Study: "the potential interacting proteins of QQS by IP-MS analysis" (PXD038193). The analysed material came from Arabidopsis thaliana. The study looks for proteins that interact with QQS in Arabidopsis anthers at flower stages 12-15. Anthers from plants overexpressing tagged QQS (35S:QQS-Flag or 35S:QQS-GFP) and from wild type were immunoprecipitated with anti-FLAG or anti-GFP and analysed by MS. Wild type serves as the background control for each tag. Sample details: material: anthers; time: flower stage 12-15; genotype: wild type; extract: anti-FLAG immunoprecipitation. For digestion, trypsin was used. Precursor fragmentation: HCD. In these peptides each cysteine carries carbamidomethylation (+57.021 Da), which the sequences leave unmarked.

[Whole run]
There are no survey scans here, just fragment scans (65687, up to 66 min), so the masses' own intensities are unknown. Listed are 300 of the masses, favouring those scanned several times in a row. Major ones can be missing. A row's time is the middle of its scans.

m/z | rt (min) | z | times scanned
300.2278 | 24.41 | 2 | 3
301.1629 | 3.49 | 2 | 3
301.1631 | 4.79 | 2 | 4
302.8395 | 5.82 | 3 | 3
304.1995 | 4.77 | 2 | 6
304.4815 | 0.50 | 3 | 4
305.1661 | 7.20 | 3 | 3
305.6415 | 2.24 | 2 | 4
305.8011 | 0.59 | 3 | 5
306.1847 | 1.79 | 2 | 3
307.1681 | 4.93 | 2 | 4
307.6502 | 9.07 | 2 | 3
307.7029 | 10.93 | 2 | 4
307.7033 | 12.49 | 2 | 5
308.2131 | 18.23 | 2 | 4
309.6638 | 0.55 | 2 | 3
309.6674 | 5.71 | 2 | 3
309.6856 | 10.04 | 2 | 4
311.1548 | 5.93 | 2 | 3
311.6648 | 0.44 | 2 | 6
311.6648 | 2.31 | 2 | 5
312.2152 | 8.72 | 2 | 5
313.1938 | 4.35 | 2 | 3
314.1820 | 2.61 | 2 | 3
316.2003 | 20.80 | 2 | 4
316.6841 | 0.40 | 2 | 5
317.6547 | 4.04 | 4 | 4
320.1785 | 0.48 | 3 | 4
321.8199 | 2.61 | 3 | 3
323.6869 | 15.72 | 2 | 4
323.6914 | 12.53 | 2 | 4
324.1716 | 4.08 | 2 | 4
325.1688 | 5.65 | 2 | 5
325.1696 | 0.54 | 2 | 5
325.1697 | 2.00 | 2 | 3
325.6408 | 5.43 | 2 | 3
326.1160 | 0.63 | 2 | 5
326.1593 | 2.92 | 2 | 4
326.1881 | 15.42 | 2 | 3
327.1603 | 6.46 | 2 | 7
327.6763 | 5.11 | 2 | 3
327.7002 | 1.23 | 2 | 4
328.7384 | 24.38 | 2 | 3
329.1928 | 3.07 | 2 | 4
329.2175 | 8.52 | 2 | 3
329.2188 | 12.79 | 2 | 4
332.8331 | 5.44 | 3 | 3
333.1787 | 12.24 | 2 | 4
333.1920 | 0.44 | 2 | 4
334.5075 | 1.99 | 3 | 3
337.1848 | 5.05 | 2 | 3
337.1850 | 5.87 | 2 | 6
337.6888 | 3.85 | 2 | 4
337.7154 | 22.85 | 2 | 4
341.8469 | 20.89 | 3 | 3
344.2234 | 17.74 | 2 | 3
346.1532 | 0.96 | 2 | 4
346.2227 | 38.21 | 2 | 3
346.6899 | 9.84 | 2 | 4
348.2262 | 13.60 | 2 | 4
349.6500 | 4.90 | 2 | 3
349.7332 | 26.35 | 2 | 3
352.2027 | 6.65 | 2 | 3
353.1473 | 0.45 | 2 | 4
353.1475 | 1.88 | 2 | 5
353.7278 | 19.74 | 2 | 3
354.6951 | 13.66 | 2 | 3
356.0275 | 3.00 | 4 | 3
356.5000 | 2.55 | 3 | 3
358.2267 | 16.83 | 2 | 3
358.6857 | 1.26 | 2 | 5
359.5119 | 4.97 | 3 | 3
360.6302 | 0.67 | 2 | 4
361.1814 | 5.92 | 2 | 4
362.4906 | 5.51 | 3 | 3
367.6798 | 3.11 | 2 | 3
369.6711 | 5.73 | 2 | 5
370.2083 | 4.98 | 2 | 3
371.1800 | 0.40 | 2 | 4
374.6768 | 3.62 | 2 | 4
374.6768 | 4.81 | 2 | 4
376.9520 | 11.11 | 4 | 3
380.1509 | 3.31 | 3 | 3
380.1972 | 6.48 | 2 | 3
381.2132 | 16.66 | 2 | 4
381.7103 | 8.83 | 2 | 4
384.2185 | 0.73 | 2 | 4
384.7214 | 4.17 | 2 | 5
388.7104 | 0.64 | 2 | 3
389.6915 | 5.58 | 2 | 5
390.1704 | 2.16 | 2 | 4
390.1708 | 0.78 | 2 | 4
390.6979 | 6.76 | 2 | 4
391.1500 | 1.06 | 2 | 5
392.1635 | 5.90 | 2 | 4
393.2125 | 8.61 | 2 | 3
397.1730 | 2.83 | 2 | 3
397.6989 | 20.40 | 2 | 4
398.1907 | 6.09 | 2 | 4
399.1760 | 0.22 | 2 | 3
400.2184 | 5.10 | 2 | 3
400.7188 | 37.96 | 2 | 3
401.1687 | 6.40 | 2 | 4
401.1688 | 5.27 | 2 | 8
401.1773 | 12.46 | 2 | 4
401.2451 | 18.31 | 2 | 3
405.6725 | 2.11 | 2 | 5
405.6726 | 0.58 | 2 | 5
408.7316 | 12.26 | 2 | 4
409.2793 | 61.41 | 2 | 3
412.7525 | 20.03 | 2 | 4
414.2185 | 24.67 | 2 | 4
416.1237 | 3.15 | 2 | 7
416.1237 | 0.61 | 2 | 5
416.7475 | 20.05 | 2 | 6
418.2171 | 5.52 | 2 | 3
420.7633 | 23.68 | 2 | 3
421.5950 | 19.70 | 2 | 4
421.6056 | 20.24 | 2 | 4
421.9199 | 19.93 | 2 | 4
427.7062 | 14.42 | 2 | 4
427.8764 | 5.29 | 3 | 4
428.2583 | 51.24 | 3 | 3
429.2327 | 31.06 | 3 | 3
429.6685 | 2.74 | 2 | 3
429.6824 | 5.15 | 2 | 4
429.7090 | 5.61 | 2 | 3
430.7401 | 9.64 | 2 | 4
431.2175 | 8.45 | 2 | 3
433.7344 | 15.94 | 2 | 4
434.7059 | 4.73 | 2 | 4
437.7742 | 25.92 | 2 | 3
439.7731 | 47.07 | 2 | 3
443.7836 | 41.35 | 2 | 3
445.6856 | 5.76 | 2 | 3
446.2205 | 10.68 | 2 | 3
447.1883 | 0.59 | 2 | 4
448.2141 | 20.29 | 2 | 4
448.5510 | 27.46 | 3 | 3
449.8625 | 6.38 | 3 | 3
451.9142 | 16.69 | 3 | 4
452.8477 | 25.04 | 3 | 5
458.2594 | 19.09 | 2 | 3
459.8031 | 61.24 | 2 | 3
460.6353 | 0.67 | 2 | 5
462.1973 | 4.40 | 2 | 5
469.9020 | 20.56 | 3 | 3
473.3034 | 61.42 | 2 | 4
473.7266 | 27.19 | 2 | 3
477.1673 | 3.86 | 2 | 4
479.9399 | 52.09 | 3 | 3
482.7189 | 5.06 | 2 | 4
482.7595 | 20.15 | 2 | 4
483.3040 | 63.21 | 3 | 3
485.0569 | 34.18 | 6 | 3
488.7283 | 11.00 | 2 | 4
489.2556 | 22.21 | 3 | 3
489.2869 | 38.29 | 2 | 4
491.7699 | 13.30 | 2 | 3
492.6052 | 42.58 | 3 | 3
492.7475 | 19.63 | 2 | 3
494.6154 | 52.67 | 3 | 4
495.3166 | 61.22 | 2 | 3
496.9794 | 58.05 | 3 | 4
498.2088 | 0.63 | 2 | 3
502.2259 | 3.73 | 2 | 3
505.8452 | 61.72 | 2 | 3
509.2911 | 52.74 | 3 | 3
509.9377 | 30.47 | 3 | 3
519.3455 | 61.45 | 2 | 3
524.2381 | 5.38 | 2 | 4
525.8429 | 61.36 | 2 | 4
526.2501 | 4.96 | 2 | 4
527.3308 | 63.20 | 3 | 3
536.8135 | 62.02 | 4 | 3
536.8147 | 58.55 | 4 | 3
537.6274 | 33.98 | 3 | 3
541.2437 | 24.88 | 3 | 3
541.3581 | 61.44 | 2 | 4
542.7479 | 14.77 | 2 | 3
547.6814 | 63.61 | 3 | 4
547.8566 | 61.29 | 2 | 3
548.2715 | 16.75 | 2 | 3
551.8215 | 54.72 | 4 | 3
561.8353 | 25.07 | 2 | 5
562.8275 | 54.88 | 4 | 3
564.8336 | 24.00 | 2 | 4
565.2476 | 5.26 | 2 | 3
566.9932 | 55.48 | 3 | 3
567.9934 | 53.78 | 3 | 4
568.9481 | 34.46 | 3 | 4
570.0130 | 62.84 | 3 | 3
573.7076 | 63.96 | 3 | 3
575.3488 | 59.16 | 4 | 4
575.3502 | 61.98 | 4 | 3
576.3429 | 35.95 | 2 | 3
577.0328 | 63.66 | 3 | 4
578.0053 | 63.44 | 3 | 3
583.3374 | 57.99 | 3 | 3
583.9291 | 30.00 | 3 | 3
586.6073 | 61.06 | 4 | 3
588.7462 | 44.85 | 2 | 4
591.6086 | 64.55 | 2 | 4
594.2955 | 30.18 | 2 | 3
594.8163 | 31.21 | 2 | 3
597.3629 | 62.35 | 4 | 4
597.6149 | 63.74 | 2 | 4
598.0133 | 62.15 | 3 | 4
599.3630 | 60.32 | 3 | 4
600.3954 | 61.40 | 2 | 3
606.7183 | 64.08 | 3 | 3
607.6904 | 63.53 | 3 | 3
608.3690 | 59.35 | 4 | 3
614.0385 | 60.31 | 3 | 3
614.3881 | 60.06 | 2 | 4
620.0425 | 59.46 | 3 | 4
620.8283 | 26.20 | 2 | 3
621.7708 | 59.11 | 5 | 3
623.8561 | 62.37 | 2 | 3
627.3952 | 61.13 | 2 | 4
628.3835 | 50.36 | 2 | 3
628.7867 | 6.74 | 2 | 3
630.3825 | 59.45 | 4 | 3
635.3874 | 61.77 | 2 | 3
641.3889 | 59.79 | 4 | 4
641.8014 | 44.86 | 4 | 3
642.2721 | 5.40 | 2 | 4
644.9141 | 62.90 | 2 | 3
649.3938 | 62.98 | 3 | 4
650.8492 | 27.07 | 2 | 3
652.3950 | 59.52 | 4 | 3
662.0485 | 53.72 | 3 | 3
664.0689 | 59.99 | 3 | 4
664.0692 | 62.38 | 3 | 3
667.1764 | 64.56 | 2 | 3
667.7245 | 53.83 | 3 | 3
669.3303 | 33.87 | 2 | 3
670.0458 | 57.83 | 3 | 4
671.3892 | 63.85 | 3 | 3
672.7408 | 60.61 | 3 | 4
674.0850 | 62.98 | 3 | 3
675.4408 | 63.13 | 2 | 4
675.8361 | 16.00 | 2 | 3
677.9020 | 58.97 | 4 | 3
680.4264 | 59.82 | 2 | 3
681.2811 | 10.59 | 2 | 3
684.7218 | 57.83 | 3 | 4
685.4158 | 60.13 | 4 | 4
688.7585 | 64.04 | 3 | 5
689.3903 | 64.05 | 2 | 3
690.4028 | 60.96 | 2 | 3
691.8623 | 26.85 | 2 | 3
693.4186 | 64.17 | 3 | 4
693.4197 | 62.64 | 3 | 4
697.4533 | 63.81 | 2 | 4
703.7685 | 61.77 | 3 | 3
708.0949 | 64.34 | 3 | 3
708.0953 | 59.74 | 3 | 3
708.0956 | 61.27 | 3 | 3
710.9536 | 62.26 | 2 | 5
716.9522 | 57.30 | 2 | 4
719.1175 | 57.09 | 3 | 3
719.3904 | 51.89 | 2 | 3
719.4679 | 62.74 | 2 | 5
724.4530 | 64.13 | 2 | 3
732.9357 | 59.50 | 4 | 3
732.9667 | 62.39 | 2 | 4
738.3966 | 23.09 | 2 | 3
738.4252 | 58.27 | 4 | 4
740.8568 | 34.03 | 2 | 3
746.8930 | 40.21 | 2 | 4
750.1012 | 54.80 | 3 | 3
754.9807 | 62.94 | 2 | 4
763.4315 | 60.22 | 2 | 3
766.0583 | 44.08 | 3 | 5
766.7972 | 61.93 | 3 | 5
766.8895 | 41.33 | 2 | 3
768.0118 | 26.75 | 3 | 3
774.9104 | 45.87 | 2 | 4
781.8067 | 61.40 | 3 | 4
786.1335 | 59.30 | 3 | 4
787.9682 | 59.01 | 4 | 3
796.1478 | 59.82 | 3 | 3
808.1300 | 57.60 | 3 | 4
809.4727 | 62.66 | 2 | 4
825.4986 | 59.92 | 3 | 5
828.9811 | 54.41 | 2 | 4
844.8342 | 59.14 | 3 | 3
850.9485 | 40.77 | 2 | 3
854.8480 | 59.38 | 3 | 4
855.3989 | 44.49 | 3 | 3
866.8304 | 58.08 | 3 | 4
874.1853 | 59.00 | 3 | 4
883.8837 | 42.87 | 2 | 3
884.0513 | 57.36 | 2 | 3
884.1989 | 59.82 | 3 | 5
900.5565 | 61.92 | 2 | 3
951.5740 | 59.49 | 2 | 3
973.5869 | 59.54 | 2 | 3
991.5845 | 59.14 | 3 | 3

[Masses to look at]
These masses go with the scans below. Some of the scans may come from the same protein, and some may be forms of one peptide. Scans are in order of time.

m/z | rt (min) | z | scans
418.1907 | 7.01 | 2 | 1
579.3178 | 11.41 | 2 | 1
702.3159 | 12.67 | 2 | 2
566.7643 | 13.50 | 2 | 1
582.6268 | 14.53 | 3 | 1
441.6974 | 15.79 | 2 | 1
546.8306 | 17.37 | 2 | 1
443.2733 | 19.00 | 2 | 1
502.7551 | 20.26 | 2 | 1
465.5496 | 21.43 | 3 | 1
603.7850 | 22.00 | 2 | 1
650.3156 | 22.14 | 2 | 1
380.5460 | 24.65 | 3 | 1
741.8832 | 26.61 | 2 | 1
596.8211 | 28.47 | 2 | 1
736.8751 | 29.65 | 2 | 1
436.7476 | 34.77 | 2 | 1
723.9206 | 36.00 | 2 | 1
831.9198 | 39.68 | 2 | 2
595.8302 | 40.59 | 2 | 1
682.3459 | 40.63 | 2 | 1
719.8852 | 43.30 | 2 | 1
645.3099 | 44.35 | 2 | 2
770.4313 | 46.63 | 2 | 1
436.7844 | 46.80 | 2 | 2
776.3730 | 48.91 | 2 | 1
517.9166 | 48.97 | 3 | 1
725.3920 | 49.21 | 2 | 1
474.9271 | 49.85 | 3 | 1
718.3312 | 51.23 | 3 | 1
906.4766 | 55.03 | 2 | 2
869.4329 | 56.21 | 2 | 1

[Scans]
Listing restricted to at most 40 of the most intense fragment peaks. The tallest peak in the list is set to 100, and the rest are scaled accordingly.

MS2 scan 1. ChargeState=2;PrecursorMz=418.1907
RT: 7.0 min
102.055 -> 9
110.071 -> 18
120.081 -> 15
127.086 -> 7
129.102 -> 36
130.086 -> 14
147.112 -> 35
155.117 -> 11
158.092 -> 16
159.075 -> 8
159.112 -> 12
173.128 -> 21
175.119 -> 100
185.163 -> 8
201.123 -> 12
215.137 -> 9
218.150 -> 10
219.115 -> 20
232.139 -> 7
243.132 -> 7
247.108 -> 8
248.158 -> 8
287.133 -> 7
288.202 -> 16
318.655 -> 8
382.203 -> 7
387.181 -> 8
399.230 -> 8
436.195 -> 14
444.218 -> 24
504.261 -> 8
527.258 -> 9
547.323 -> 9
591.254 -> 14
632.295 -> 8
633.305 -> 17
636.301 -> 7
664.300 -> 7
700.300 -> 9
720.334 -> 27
Peak annotations: y1 (175.119), y3 (436.195), y5 (664.300), y1-NH3 (158.092)
Call: GNDICTR, 85%; else anything else, 15%
From: Dynamin-related protein 3A (DRP3A, Q8S944) (or a close relative)

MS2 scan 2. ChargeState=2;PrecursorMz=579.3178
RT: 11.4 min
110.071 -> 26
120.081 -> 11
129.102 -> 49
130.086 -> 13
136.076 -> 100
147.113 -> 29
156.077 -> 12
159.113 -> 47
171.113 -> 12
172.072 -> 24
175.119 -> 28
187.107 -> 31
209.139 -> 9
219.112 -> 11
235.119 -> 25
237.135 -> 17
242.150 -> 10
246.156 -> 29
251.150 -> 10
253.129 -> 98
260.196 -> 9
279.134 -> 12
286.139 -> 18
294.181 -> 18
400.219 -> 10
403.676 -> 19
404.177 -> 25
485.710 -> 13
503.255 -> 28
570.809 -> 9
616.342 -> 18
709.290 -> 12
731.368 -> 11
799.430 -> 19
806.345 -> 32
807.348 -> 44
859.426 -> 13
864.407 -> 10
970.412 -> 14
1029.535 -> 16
Peak annotations: y1 (175.119), y5 (503.255), y6 (616.342), y7 (731.368), y8 (859.426), y10 (1029.535), p-NH3++ (570.809)
Call: KGIQDIPSGSR, 90%
From: At1g29350/F15D2_27 (Q8W0Z3)

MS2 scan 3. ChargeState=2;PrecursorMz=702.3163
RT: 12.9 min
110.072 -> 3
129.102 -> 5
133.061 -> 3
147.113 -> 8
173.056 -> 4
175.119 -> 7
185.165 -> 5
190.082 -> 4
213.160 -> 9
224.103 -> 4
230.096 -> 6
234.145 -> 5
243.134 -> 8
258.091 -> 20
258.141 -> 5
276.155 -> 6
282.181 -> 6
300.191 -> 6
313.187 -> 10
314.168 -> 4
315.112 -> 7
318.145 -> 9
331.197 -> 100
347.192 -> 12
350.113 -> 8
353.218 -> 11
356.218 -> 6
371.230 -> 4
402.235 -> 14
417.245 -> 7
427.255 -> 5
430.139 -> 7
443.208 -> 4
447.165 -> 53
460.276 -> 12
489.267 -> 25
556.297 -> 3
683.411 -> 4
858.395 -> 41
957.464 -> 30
Peak annotations: y1 (133.061), y2 (190.082), y3 (350.113), y4 (447.165), b7 (858.395), b8 (957.464), y2-NH3 (173.056), y4-NH3 (430.139), int PCG (315.112)
Call: RQETVEDVPCGN, 90%
From: Elongation factor 2 (LOS1, Q9ASR1)

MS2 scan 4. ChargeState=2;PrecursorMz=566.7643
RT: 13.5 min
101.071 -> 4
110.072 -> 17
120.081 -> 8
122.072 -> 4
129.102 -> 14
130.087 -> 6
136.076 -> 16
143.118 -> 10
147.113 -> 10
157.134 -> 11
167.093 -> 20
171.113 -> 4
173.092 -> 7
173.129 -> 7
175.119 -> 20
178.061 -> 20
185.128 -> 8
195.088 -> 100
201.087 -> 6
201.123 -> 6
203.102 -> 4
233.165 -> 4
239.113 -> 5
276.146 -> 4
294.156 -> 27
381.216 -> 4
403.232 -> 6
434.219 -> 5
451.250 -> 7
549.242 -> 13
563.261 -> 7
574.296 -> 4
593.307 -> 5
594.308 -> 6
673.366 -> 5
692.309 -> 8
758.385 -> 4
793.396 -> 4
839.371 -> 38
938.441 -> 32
Peak annotations: y1 (175.119), y3 (434.219), y4 (563.261), y5 (692.309), y6 (839.371), y7 (938.441), b2 (195.088), b3 (294.156), b3-H2O (276.146), a2 (167.093), Imm-Q (101.071), Imm-H (110.072), Imm-F (120.081)
Call: GHVFEEMQR, 99%
From: Elongation factor 2 (LOS1, Q9ASR1)

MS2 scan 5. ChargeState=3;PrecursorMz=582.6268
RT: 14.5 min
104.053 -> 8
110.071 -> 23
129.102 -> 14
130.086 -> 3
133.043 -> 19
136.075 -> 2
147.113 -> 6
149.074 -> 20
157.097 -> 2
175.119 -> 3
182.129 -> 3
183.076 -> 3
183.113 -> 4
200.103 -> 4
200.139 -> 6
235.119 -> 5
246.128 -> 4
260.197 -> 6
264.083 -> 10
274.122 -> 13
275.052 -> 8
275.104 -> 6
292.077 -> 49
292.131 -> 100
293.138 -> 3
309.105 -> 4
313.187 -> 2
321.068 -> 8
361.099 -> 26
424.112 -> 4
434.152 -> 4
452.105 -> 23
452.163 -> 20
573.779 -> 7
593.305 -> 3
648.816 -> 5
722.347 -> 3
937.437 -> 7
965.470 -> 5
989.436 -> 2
Peak annotations: y1 (147.113), y2 (260.197), y9 (989.436), y12++ (648.816), b2 (235.119), y1-H2O (129.102), y1-NH3 (130.086), Imm-H (110.071), Imm-C(cam) (133.043)
Call: HPSKPPLDGACNPDLK, 90%
From: Histone-binding protein MSI1 (MSI1, O22467)

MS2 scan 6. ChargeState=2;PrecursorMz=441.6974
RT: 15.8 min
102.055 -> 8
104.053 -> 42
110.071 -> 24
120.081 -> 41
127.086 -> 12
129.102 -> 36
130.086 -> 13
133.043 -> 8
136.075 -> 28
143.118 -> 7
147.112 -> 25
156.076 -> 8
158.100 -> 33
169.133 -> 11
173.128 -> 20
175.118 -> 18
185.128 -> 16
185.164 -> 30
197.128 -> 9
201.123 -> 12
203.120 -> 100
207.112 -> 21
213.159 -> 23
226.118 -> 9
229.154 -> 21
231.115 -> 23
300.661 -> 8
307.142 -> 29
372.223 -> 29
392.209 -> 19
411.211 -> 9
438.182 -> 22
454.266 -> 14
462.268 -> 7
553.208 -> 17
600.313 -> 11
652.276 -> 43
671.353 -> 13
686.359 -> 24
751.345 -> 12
Peak annotations: y1 (147.112), y2 (307.142), y3 (438.182), y4 (553.208), y5 (652.276), y6 (751.345), b2 (231.115), y1-H2O (129.102), y1-NH3 (130.086), a2 (203.120), Imm-M (104.053), Imm-C(cam) (133.043)
Call: MVVDMCK, 99%
From: Elongation factor 2 (LOS1, Q9ASR1)

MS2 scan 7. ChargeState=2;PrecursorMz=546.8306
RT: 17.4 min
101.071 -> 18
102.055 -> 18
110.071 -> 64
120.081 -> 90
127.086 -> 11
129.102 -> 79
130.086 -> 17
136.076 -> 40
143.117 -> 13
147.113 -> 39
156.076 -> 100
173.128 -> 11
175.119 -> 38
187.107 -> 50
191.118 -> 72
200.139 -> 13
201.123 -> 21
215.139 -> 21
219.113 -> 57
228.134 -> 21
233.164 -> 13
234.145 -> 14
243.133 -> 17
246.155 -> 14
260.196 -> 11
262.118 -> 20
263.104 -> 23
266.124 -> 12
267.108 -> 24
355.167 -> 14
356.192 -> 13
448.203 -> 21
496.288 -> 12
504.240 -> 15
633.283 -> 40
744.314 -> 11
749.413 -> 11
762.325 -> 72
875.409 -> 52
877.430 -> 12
Peak annotations: y1 (156.076), y4 (496.288), y2-H2O (266.124), y2-NH3 (267.108), Imm-Q (101.071), Imm-H (110.071)
Call: KLNQILVQH, 60%; else anything else, 40%
From: Dynamin-related protein 3A (DRP3A, Q8S944), if the peptide is right

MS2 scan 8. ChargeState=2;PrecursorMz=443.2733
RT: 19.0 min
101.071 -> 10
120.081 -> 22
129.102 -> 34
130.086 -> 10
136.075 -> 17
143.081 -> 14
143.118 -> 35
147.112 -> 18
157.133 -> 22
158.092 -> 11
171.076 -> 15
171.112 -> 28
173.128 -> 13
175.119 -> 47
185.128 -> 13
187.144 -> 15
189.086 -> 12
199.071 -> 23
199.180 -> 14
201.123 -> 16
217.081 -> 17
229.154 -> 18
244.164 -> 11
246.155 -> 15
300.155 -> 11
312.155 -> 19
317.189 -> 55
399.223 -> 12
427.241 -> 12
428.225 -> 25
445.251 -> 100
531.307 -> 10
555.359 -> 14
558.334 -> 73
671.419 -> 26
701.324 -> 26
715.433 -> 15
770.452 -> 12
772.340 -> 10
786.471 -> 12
Peak annotations: none
Call: unknown

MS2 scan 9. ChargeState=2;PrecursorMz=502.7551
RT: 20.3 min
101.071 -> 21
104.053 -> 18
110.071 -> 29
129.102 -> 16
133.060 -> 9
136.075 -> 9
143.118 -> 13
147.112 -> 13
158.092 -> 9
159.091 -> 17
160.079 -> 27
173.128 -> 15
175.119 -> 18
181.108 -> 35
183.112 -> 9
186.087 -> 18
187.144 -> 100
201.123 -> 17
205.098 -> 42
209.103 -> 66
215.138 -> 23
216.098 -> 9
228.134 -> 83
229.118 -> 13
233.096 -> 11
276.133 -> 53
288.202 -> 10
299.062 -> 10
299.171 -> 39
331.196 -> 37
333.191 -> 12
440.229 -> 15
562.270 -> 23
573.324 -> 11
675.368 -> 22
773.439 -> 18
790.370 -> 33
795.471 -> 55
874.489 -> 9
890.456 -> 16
Peak annotations: y1 (147.112), y2 (333.191), y7 (790.370), b2 (215.138), y1-H2O (129.102), a2 (187.144), Imm-W (159.091)
Call: TLAEDAAWK, 90%
From: At5g19440 (At5g19440, Q29Q34)
Likely co-fragmented peptide: MTSILEPSK (2+), giving b2 (233.096), y3 (331.196), y5 (573.324), y7 (773.439), y8 (874.489)

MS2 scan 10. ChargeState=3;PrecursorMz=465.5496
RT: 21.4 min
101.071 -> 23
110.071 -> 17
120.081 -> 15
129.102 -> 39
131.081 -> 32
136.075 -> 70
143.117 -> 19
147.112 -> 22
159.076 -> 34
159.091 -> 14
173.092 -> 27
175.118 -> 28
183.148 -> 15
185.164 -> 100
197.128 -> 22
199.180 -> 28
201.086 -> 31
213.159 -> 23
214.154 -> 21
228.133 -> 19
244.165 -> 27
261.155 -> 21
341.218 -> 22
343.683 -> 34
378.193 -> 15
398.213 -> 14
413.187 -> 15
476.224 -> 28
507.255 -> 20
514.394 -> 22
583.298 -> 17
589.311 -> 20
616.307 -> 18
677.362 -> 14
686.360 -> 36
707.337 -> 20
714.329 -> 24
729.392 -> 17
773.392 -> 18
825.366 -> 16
Peak annotations: y1 (147.112), y4 (507.255), y6 (677.362), y1-H2O (129.102), Imm-H (110.071), Imm-Y (136.075), Imm-W (159.091)
Call: GHSSEGYGLSWSK, 90%
From: Histone-binding protein MSI1 (MSI1, O22467)

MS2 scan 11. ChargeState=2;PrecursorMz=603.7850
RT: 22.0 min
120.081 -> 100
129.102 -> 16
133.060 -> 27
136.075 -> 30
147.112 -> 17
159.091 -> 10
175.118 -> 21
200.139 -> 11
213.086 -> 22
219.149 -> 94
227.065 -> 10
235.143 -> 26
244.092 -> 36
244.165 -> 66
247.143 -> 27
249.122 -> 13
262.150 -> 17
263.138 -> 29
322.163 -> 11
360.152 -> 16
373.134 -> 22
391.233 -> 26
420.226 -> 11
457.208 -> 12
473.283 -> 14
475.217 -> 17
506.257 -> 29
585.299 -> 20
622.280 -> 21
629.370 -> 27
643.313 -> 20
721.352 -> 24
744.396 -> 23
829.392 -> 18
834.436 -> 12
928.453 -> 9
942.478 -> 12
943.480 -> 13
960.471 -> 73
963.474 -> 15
Peak annotations: y1 (147.112), y3 (420.226), y5 (622.280), y6 (721.352), y7 (834.436), y8 (963.474), b2 (244.092), b3 (373.134), y1-H2O (129.102), b2-NH3 (227.065)
Call: DQELVSDCLK, 99%
From: Selenoprotein F (AXX17_At1g05200, A0A178W3Q1)
Likely co-fragmented peptide: VYLWHETTR (2+), giving y1 (175.118), b2 (263.138), y4 (506.257), y5 (643.313), y6 (829.392), y7 (942.478)

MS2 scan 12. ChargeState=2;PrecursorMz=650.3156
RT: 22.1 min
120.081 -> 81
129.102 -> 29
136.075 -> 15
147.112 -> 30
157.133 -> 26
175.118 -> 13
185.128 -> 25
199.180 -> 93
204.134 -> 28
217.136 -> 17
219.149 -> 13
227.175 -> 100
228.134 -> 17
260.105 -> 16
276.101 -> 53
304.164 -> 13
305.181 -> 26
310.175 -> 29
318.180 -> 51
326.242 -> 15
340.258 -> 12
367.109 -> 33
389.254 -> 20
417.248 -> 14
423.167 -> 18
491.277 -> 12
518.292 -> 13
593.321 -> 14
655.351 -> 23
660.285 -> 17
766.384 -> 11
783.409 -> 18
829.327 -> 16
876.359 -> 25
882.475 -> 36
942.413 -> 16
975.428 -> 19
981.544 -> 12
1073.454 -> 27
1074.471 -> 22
Peak annotations: y1 (147.112), y7 (829.327), y8 (942.413), y9 (1073.454), b2 (227.175), y1-H2O (129.102), a2 (199.180)
Call: LIMLDEDGEHK, 90%
From: Selenoprotein F (AXX17_At1g05200, A0A178W3Q1)

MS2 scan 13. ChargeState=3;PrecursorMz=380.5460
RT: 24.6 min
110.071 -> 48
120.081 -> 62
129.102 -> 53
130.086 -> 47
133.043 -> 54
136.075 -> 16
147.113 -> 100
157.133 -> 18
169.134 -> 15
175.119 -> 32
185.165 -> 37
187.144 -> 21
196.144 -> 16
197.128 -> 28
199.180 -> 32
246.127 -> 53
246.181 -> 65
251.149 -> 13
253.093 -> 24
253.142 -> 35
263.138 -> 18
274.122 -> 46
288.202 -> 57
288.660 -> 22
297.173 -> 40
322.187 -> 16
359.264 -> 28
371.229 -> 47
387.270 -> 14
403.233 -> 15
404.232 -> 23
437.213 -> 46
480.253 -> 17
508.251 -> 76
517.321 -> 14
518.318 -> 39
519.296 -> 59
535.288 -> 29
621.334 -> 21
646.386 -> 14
Peak annotations: y1 (147.113), y2 (246.181), y3 (359.264), y4 (519.296), b3 (322.187), b4 (437.213), b5 (508.251), b6 (621.334), y1-H2O (129.102), y1-NH3 (130.086), a2 (157.133), a5 (480.253), Imm-H (110.071), Imm-C(cam) (133.043)
Call: ALHDALCIVK, 99%
From: T-complex protein 1 subunit alpha (CCT1, P28769)

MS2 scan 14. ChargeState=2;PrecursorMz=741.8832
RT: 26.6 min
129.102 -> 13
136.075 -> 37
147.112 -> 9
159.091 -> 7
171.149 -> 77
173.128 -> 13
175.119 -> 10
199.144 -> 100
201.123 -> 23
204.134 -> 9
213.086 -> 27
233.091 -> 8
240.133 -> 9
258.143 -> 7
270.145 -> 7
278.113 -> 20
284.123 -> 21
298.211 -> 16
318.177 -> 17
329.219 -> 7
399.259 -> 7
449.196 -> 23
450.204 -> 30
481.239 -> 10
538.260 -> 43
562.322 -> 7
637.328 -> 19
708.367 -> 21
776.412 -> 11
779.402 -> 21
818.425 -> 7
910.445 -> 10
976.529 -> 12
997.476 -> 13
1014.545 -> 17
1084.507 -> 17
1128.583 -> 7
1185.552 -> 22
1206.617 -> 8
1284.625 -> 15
Peak annotations: y1 (147.112), y2 (204.134), y3 (318.177), y4 (481.239), y5 (538.260), y6 (637.328), y7 (708.367), y8 (779.402), y9 (910.445), y10 (997.476), y11 (1084.507), y12 (1185.552), y13 (1284.625), b2 (199.144), b3 (298.211), b4 (399.259), y1-H2O (129.102), a2 (171.149), int VT-CO (173.128), int VT (201.123), int YN (278.113), Imm-Y (136.075)
Call: VVVTSSMAAVGYNGK, 99%
From: At5g19440 (At5g19440, Q29Q34)

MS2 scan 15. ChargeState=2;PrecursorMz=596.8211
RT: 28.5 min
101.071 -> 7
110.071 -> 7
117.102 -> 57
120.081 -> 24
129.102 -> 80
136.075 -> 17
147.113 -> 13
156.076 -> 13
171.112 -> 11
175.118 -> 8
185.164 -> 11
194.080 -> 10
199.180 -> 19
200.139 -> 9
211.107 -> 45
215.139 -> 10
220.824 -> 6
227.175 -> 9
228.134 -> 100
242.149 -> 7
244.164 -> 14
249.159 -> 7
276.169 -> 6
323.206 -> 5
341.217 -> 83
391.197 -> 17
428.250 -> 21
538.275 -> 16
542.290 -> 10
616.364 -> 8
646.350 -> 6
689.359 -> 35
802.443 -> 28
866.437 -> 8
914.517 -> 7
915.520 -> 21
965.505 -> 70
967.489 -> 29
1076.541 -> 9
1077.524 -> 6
Peak annotations: y1 (147.113), y2 (244.164), y3 (341.217), y4 (428.250), y5 (542.290), y6 (689.359), y7 (802.443), y8 (965.505), b2 (228.134), b3 (391.197), y1-H2O (129.102), y3-H2O (323.206), y9-NH3 (1076.541), y9-H2O++ (538.275), b2-NH3 (211.107), a2 (200.139), Imm-Q (101.071), Imm-F (120.081), Imm-Y (136.075)
Call: VQYIFNSPPK, 99%
From: Selenoprotein F (AXX17_At1g05200, A0A178W3Q1)

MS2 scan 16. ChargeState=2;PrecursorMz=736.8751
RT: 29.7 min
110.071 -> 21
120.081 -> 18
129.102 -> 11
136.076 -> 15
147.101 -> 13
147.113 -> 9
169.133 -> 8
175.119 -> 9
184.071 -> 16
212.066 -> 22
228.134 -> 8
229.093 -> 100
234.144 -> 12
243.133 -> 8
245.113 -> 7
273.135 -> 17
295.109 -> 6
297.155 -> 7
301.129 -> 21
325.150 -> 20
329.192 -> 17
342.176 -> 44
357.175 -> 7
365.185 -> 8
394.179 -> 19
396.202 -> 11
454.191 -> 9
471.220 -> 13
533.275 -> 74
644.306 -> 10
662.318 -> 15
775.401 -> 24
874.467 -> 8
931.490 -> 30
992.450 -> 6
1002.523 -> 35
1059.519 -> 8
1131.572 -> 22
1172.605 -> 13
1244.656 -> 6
Peak annotations: y1 (147.113), y2 (234.144), y3 (365.185), y5 (533.275), y6 (662.318), y7 (775.401), y8 (874.467), y9 (931.490), y10 (1002.523), y11 (1131.572), y12 (1244.656), b2 (229.093), b3 (342.176), b4 (471.220), y1-H2O (129.102), y6-H2O (644.306), b2-NH3 (212.066), b3-NH3 (325.150), b4-NH3 (454.191), int NL (228.134), int LE (243.133), int NLE (357.175)
Call: NNLEAGVIEPAMSK, 99%
From: T-complex protein 1 subunit alpha (CCT1, P28769)

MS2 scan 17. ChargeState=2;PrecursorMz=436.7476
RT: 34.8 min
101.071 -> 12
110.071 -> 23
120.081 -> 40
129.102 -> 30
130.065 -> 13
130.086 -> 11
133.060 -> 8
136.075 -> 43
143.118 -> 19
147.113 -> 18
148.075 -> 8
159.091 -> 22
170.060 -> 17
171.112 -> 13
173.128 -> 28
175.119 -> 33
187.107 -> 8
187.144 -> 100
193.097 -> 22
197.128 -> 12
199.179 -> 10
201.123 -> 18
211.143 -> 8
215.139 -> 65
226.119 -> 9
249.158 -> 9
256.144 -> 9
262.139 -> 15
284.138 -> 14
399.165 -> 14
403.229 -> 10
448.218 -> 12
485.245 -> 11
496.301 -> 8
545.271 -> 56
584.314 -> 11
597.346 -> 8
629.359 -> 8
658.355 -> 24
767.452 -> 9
Peak annotations: y1 (147.113), y2 (262.139), y3 (448.218), y4 (545.271), y5 (658.355), b2 (215.139), y1-H2O (129.102), y1-NH3 (130.086), b2-H2O (197.128), a2 (187.144), int LP (211.143), int PW-CO (256.144), int PW (284.138), int PWD (399.165), Imm-W (159.091)
Call: TLLPWDK, 75%; else TLIPWDK, 25%
The I/L forms fit the peaks equally well.
From: 3-methyl-2-oxobutanoate dehydrogenase (2-methylpropanoyl-transferring) (C24_LOCUS4564, A0A5S9WMK4) (or a close relative)

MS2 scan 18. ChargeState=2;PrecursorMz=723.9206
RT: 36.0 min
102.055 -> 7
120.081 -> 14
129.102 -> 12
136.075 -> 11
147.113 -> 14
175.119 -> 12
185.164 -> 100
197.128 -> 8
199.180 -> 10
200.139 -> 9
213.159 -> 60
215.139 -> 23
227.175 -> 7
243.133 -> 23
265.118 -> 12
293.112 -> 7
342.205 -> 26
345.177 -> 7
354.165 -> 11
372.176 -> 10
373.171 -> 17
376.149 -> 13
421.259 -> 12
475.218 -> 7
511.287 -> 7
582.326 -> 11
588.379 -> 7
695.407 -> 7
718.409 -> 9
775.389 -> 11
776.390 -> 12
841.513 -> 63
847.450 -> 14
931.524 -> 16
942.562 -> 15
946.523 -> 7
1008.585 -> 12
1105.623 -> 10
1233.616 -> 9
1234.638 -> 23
Peak annotations: y1 (147.113), y9 (841.513), y9++ (421.259), y10 (942.562), y11 (1105.623), b2 (213.159), b3 (342.205), y1-H2O (129.102), a2 (185.164), int IE-CO (215.139), int IE (243.133), int YT (265.118), int EY (293.112), int PGVSAV (511.287), Imm-E (102.055), Imm-Y (136.075)
Call: VIEYTPGVSAVAIK, 90%
From: a variant or close relative of 3-hydroxyacyl-[acyl-carrier-protein] dehydratase (At5g10160, Q9LX13)

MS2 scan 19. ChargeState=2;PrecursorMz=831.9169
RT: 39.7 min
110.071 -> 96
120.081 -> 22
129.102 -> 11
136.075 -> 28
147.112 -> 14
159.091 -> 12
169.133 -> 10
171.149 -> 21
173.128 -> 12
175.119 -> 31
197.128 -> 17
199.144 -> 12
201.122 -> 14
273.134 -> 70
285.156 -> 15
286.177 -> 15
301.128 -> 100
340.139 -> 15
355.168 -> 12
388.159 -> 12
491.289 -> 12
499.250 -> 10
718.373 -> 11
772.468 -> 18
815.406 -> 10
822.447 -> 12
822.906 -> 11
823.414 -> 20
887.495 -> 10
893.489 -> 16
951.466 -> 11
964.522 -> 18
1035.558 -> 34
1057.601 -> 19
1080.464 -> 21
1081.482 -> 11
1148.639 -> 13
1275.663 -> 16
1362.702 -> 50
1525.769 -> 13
Peak annotations: y1 (175.119), y7 (772.468), y8 (887.495), y10 (1057.601), y12 (1275.663), y13 (1362.702), y14 (1525.769), b2 (301.128), b3 (388.159), a2 (273.134), p-H2O++ (822.906), p-NH3++ (823.414), Imm-H (110.071), Imm-Y (136.075)
Call: HYSSMGLDLVNGTIR, 99%
From: T-complex protein 1 subunit alpha (CCT1, P28769)

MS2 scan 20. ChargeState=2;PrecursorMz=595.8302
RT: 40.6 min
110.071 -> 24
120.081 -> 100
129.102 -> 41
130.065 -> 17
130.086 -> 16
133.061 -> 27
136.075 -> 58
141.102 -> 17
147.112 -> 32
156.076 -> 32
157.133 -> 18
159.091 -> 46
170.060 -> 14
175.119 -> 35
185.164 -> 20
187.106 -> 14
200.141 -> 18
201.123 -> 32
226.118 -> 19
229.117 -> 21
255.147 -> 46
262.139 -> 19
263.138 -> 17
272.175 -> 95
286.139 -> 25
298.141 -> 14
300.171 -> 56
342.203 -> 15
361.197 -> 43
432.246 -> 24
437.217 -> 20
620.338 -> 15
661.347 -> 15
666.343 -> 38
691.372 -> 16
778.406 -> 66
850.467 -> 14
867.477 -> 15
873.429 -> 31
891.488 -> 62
Peak annotations: y1 (175.119), y6 (620.338), y7 (691.372), y8 (778.406), y9 (891.488), b2 (300.171), a2 (272.175), Imm-W (159.091)
Call: WLISASSALSR, 99%
From: SLH domain-containing protein (AN1_LOCUS23128, A0A654G3J9)

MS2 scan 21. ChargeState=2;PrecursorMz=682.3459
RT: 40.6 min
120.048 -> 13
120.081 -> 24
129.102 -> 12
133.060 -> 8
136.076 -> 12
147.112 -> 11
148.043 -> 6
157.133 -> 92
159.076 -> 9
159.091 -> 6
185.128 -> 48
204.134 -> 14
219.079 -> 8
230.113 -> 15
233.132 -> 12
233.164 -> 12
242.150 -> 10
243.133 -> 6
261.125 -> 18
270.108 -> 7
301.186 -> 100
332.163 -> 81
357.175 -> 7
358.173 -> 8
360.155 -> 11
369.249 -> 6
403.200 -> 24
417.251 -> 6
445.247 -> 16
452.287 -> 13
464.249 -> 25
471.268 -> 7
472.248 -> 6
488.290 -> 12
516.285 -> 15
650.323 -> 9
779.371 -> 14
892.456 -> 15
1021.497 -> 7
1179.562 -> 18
Peak annotations: y1 (147.112), y2 (204.134), y3 (301.186), y4 (464.249), y5 (650.323), y6 (779.371), y7 (892.456), y8 (1021.497), y10 (1179.562), b2 (185.128), b3 (242.150), y1-H2O (129.102), a2 (157.133), int GT (159.076), int EI (243.133), int YP (261.125), Imm-Y (136.076), Imm-W (159.091)
Call: ALGTEIEWYPGK, 99%
From: Nucleosome assembly protein 1;2 (NAP1;2, Q9ZUP3)

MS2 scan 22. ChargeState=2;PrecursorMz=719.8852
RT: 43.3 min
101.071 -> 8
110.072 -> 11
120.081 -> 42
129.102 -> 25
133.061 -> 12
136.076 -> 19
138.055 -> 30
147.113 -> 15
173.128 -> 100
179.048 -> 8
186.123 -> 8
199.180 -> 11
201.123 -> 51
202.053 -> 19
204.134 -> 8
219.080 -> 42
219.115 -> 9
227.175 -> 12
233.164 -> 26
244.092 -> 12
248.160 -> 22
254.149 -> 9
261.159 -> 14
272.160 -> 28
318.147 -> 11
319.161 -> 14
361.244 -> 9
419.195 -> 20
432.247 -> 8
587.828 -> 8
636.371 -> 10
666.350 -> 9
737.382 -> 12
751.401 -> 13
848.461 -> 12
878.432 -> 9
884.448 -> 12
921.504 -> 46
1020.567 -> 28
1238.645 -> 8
Peak annotations: y1 (147.113), y2 (248.160), y3 (361.244), y5 (636.371), y6 (751.401), y8 (921.504), y9 (1020.567), y11 (1238.645), b2 (201.123), b3 (272.160), b4 (419.195), y1-H2O (129.102), b3-H2O (254.149), a2 (173.128), int AM[Oxidation] (219.080), int FI-CO (233.164), int DQ (244.092), int FI (261.159), int VAM[Oxidation] (318.147), Imm-Q (101.071), Imm-F (120.081)
Call: TVAM[Oxidation]VGLDQFITK, 99%
From: Elongation factor 2 (LOS1, Q9ASR1)

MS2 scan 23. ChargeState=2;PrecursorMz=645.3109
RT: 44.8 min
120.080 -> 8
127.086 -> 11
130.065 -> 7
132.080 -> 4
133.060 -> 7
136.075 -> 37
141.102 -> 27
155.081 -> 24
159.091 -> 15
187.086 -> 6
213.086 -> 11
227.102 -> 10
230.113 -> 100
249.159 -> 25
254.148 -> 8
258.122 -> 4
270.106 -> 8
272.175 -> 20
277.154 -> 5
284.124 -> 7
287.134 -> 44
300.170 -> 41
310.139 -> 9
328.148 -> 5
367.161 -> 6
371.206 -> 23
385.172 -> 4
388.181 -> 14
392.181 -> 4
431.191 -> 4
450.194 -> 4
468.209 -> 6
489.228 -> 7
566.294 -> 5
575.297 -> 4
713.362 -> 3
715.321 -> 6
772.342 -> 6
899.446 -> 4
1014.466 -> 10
Peak annotations: y1 (133.060), y2 (230.113), y3 (287.134), y4 (388.181), y5 (489.228), y7 (715.321), y8 (772.342), b2 (300.170), b3 (371.206), b5 (575.297), y2-NH3 (213.086), y3-NH3 (270.106), a2 (272.175), int GP-CO (127.086), int GP (155.081), int PE (227.102), int WA (258.122), int GPE (284.124), int PET-H2O (310.139), int PET (328.148), int GPET (385.172), int FGPE (431.191), Imm-F (120.080), Imm-W (159.091)
Call: IWAFGPETTGPN, 99%
From: Elongation factor 2 (LOS1, Q9ASR1)

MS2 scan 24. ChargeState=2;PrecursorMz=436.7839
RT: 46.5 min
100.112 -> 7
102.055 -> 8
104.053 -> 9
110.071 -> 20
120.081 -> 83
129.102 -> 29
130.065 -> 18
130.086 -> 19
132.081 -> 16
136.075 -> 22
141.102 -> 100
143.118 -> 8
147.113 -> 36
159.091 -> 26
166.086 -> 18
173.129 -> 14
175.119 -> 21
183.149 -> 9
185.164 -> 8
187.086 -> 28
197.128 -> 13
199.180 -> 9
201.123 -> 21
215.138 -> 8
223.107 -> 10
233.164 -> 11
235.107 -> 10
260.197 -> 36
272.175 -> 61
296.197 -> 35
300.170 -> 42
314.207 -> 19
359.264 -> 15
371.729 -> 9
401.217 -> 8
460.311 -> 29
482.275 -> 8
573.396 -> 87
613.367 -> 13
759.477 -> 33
Peak annotations: y1 (147.113), y2 (260.197), y3 (359.264), y4 (460.311), y5 (573.396), y6 (759.477), b2 (300.170), b5 (613.367), y1-H2O (129.102), y1-NH3 (130.086), y6-NH3++ (371.729), a2 (272.175), int TV-CO (173.129), int IT-H2O (197.128), int TV (201.123), int IT (215.138), int ITV-H2O (296.197), int ITV (314.207), int WIT (401.217), Imm-W (159.091)
Call: LWITVLK, 99%
From: SLH domain-containing protein (AN1_LOCUS23128, A0A654G3J9)

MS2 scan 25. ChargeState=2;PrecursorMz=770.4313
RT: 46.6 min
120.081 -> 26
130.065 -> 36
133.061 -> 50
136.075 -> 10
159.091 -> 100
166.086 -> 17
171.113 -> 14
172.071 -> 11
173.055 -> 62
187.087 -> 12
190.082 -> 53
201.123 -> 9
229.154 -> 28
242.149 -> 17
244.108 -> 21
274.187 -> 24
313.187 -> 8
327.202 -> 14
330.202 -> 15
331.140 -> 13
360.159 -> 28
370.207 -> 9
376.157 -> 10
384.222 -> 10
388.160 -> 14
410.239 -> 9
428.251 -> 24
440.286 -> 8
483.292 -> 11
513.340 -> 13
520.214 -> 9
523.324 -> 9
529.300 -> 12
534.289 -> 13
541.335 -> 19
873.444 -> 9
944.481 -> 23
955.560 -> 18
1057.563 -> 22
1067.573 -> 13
Peak annotations: y2 (274.187), y8 (873.444), y9 (944.481), y10 (1057.563), b2 (171.113), b3 (242.149), b4 (313.187), b5 (370.207), b6 (483.292)
Call: VAAAGIIAQEVAGDVR, 99%
From: Elongation factor 2 (LOS1, Q9ASR1)

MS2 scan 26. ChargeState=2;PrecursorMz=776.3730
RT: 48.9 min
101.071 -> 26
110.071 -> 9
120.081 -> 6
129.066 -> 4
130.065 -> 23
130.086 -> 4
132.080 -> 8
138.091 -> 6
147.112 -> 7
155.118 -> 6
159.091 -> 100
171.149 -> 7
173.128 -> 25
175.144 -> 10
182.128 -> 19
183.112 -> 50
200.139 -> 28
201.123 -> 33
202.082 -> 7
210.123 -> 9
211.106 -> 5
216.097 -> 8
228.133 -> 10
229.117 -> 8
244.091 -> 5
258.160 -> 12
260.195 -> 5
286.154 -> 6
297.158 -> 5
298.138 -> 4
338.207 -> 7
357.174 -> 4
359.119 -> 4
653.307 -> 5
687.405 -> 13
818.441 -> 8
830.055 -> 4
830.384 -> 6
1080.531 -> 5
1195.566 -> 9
Peak annotations: y1 (147.112), y2 (260.195), y7 (687.405), y8 (818.441), y10 (1080.531), y11 (1195.566), b2 (229.117), b3 (357.174), y1-NH3 (130.086), y12-H2O++ (653.307), b2-H2O (211.106), a2 (201.123), int QDD (359.119), Imm-Q (101.071), Imm-F (120.081)
Call: DLQDDFMGGAEIIK, 99%
From: Elongation factor 2 (LOS1, Q9ASR1)

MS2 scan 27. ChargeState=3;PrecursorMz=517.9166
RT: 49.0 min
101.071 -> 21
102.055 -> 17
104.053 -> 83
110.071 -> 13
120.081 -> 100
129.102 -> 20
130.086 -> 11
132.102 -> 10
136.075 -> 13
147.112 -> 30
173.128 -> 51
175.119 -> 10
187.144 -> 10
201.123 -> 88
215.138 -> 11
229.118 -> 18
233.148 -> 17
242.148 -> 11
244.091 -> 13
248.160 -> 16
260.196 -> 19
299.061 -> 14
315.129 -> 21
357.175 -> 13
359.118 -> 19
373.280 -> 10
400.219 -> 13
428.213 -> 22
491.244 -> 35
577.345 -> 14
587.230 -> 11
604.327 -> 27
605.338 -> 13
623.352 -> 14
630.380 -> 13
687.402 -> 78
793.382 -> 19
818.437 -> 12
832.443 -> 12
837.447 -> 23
The same neutral mass as scan 26, at another charge and at about the same time. The peaks in common include that scan's b2, b3, y1, y2, y7 and y8.
Peak annotations: y1 (147.112), y2 (260.196), y3 (373.280), y3++ (187.144), y6 (630.380), y7 (687.402), y8 (818.437), b2 (229.118), b3 (357.175), b5 (587.230), y1-H2O (129.102), y1-NH3 (130.086), a2 (201.123), int LQ (242.148), int QD (244.091), int GGAE (315.129), int QDD (359.118), Imm-Q (101.071), Imm-E (102.055), Imm-M (104.053), Imm-F (120.081)
Call: DLQDDFMGGAEIIK, 99%
From: Elongation factor 2 (LOS1, Q9ASR1)

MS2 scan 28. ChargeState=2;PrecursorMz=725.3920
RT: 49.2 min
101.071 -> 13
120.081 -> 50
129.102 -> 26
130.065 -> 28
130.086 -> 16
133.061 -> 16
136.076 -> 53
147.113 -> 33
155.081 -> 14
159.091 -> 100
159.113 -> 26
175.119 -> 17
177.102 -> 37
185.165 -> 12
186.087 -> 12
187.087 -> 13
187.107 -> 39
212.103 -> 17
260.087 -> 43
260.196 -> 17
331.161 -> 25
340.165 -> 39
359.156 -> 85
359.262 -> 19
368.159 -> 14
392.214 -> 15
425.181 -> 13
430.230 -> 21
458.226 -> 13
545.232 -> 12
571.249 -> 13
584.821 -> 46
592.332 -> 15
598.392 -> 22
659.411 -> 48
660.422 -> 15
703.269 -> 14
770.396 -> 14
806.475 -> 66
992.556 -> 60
Peak annotations: y1 (147.113), y2 (260.196), y3 (359.262), y7 (659.411), y8 (806.475), y9 (992.556), b2 (187.107), b4 (359.156), b5 (458.226), y1-H2O (129.102), y1-NH3 (130.086), a2 (159.113), a4 (331.161), a5 (430.230), int SGD (260.087), Imm-F (120.081), Imm-W (159.091)
Call: VSGDVWFGSGVVLK, 99%
From: UTP--glucose-1-phosphate uridylyltransferase 1 (UGP1, P57751)

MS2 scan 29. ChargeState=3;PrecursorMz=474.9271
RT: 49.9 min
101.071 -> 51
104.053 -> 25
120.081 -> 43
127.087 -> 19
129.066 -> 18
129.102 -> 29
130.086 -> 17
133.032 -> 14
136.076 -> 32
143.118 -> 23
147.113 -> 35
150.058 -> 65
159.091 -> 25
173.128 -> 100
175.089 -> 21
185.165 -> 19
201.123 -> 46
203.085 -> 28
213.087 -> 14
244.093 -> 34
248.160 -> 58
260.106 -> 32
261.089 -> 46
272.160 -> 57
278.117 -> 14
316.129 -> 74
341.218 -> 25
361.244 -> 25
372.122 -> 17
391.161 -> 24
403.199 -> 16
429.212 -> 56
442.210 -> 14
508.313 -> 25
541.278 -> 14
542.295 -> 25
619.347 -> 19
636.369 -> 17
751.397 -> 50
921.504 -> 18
Relative to scan 22, the neutral mass is about 16.00 Da lighter. The peaks in common include scan 22's b2, b3, y1, y2, y3, y5, y6 and y8. Shifted by that mass: that scan's b4 to 403.199.
Peak annotations: y1 (147.113), y2 (248.160), y3 (361.244), y4 (508.313), y5 (636.369), y6 (751.397), y8 (921.504), b2 (201.123), b3 (272.160), b4 (403.199), y1-H2O (129.102), y1-NH3 (130.086), y5-NH3 (619.347), b6-H2O (541.278), a2 (173.128), int AM-CO (175.089), int AM (203.085), int DQ (244.093), int DQF (391.161), Imm-Q (101.071), Imm-M (104.053), Imm-F (120.081)
Call: TVAMVGLDQFITK, 99%
From: Elongation factor 2 (LOS1, Q9ASR1)

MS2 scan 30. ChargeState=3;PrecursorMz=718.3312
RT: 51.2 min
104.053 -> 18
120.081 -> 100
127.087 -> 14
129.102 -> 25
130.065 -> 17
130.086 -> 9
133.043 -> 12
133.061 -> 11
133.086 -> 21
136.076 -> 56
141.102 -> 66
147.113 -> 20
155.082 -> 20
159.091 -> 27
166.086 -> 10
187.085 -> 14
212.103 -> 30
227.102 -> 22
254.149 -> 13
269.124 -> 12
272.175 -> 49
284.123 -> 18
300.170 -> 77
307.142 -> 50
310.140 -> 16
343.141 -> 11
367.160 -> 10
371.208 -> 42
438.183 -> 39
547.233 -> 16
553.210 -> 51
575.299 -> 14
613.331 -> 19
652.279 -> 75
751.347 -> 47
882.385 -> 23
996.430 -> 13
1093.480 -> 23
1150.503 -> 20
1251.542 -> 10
Compared with scan 23, the neutral mass is about 863.36 Da heavier. The peaks in common include that scan's b2, b3 and b5. Moved by the same mass: scan 23's y1 to 996.430 (y8 here), y2 to 1093.480 (y9 here), y3 to 1150.503 (y10 here), y4 to 1251.542 (y11 here).
Peak annotations: y1 (147.113), y2 (307.142), y3 (438.183), y4 (553.210), y5 (652.279), y6 (751.347), y7 (882.385), y8 (996.430), y9 (1093.480), y10 (1150.503), y11 (1251.542), b2 (300.170), b3 (371.208), b5 (575.299), y1-H2O (129.102), y1-NH3 (130.086), a2 (272.175), int GP-CO (127.087), int GP (155.082), int PN (212.103), int PE (227.102), int GPN (269.124), int GPE (284.123), int PNM (343.141), Imm-M (104.053), Imm-F (120.081), Imm-C(cam) (133.043), Imm-W (159.091)
Call: IWAFGPETTGPNMVVDMCK, 99%
From: Elongation factor 2 (LOS1, Q9ASR1)

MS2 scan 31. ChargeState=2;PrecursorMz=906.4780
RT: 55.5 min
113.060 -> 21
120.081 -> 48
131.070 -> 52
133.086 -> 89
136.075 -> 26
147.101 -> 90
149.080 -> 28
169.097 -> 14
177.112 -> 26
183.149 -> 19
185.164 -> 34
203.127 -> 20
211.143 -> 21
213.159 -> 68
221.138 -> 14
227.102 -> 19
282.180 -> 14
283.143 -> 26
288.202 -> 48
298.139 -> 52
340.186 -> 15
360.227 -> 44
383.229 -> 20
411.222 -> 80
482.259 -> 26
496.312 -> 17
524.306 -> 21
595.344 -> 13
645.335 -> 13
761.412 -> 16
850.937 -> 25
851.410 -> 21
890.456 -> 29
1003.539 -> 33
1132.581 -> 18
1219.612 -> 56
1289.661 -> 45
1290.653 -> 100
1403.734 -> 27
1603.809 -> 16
Peak annotations: y7 (851.410), y11 (1289.661), y11++ (645.335), b2 (213.159), b3 (360.227), a2 (185.164), int PEI (340.186), Imm-F (120.081), Imm-Y (136.075)
Call: LVFYPEIVGFIEEEK, 90%
From: Selenoprotein F (AXX17_At1g05200, A0A178W3Q1)

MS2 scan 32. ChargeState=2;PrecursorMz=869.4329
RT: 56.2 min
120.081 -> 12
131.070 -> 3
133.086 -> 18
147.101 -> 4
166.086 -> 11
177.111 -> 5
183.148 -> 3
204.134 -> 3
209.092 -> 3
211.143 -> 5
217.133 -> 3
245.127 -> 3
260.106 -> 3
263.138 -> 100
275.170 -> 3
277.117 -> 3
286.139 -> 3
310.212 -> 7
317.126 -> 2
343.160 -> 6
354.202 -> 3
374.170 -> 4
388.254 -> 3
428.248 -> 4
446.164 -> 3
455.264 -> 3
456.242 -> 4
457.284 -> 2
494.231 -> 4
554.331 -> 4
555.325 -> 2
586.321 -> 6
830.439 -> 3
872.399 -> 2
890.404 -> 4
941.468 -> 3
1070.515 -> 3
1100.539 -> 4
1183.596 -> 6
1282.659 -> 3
Peak annotations: y1 (166.086), y2 (263.138), b2 (260.106), b3 (317.126), b8 (890.404), b10 (1100.539), y2-H2O (245.127), y3-H2O (374.170), y7-H2O (830.439), b8-H2O (872.399), int PL-CO (183.148), int PL (211.143), int FE (277.117), int GLD (286.139), int PLV (310.212), int PFPL (455.264), int PFPLV (554.331), int PLVFE (586.321), Imm-F (120.081)
Call: VCGLDTPFPLVFEPF, 90%
From: 3-methyl-2-oxobutanoate dehydrogenase (2-methylpropanoyl-transferring) (C24_LOCUS4564, A0A5S9WMK4) (or a close relative)

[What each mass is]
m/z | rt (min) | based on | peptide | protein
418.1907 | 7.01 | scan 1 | GNDICTR | DRP3A (or a close relative)
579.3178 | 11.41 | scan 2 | KGIQDIPSGSR | At1g29350/F15D2_27 (Q8W0Z3)
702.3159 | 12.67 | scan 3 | RQETVEDVPCGN | LOS1
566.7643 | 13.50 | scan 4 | GHVFEEMQR | LOS1
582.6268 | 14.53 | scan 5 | HPSKPPLDGACNPDLK | MSI1
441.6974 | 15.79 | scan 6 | MVVDMCK | LOS1
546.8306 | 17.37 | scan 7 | KLNQILVQH (uncertain) | DRP3A, if the peptide is right
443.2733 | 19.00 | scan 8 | unlabelled | -
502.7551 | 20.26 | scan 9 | TLAEDAAWK | At5g19440 (Q29Q34)
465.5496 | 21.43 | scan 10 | GHSSEGYGLSWSK | MSI1
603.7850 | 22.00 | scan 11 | DQELVSDCLK | Selenoprotein F (A0A178W3Q1)
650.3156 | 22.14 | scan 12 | LIMLDEDGEHK | Selenoprotein F (A0A178W3Q1)
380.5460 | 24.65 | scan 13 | ALHDALCIVK | CCT1
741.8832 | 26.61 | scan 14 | VVVTSSMAAVGYNGK | At5g19440 (Q29Q34)
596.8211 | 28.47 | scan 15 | VQYIFNSPPK | Selenoprotein F (A0A178W3Q1)
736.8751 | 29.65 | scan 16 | NNLEAGVIEPAMSK | CCT1
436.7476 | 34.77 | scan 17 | TLLPWDK (I or L uncertain) | 3-methyl-2-oxobutanoate dehydrogenase (2-methylpropanoyl-transferring) (A0A5S9WMK4) (or a close relative)
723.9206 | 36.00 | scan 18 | VIEYTPGVSAVAIK | a variant or close relative of 3-hydroxyacyl-[acyl-carrier-protein] dehydratase (Q9LX13)
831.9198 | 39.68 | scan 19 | HYSSMGLDLVNGTIR | CCT1
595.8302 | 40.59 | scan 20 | WLISASSALSR | SLH domain-containing protein (A0A654G3J9)
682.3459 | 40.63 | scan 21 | ALGTEIEWYPGK | NAP1;2
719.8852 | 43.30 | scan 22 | TVAM[Oxidation]VGLDQFITK | LOS1
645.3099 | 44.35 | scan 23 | IWAFGPETTGPN | LOS1
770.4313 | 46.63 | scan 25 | VAAAGIIAQEVAGDVR | LOS1
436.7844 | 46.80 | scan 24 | LWITVLK | SLH domain-containing protein (A0A654G3J9)
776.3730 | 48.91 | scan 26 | DLQDDFMGGAEIIK | LOS1
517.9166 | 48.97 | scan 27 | DLQDDFMGGAEIIK | LOS1
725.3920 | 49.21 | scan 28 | VSGDVWFGSGVVLK | UGP1
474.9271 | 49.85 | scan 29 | TVAMVGLDQFITK | LOS1
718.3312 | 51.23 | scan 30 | IWAFGPETTGPNMVVDMCK | LOS1
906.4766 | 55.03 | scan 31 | LVFYPEIVGFIEEEK | Selenoprotein F (A0A178W3Q1)
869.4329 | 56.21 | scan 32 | VCGLDTPFPLVFEPF | 3-methyl-2-oxobutanoate dehydrogenase (2-methylpropanoyl-transferring) (A0A5S9WMK4) (or a close relative)

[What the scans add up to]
- Scans 3, 4, 6, 22, 23, 25, 26, 27, 29 and 30: 8 peptides of Elongation factor 2 (LOS1, Q9ASR1). These scans cover residues 40-55, 439-463, 544-557, 634-652 and 753-761 of its 843 residues.
- Scans 5 and 10: 2 peptides of Histone-binding protein MSI1 (MSI1, O22467). These scans cover residues 158-173 and 176-188 of its 424 residues.
- Scans 9 and 14: 2 peptides of At5g19440 (At5g19440, Q29Q34). These scans cover residues 125-139 and 170-178 of its 326 residues.
- Scans 11, 12, 15 and 31: 4 peptides of Selenoprotein F (AXX17_At1g05200, A0A178W3Q1). These scans cover residues 58-67, 94-108 and 116-136 of its 163 residues.
- Scans 13, 16 and 19: 3 peptides of T-complex protein 1 subunit alpha (CCT1, P28769). These scans cover residues 394-403 and 485-513 of its 545 residues.
- Scans 17 and 32: 2 peptides of 3-methyl-2-oxobutanoate dehydrogenase (2-methylpropanoyl-transferring) (C24_LOCUS4564, A0A5S9WMK4). These scans cover residues 853-859 and 907-921 of its 977 residues. Each could also come from a close relative.
- Scans 20 and 24: 2 peptides of SLH domain-containing protein (AN1_LOCUS23128, A0A654G3J9). These scans cover residues 468-478 and 881-887 of its 946 residues.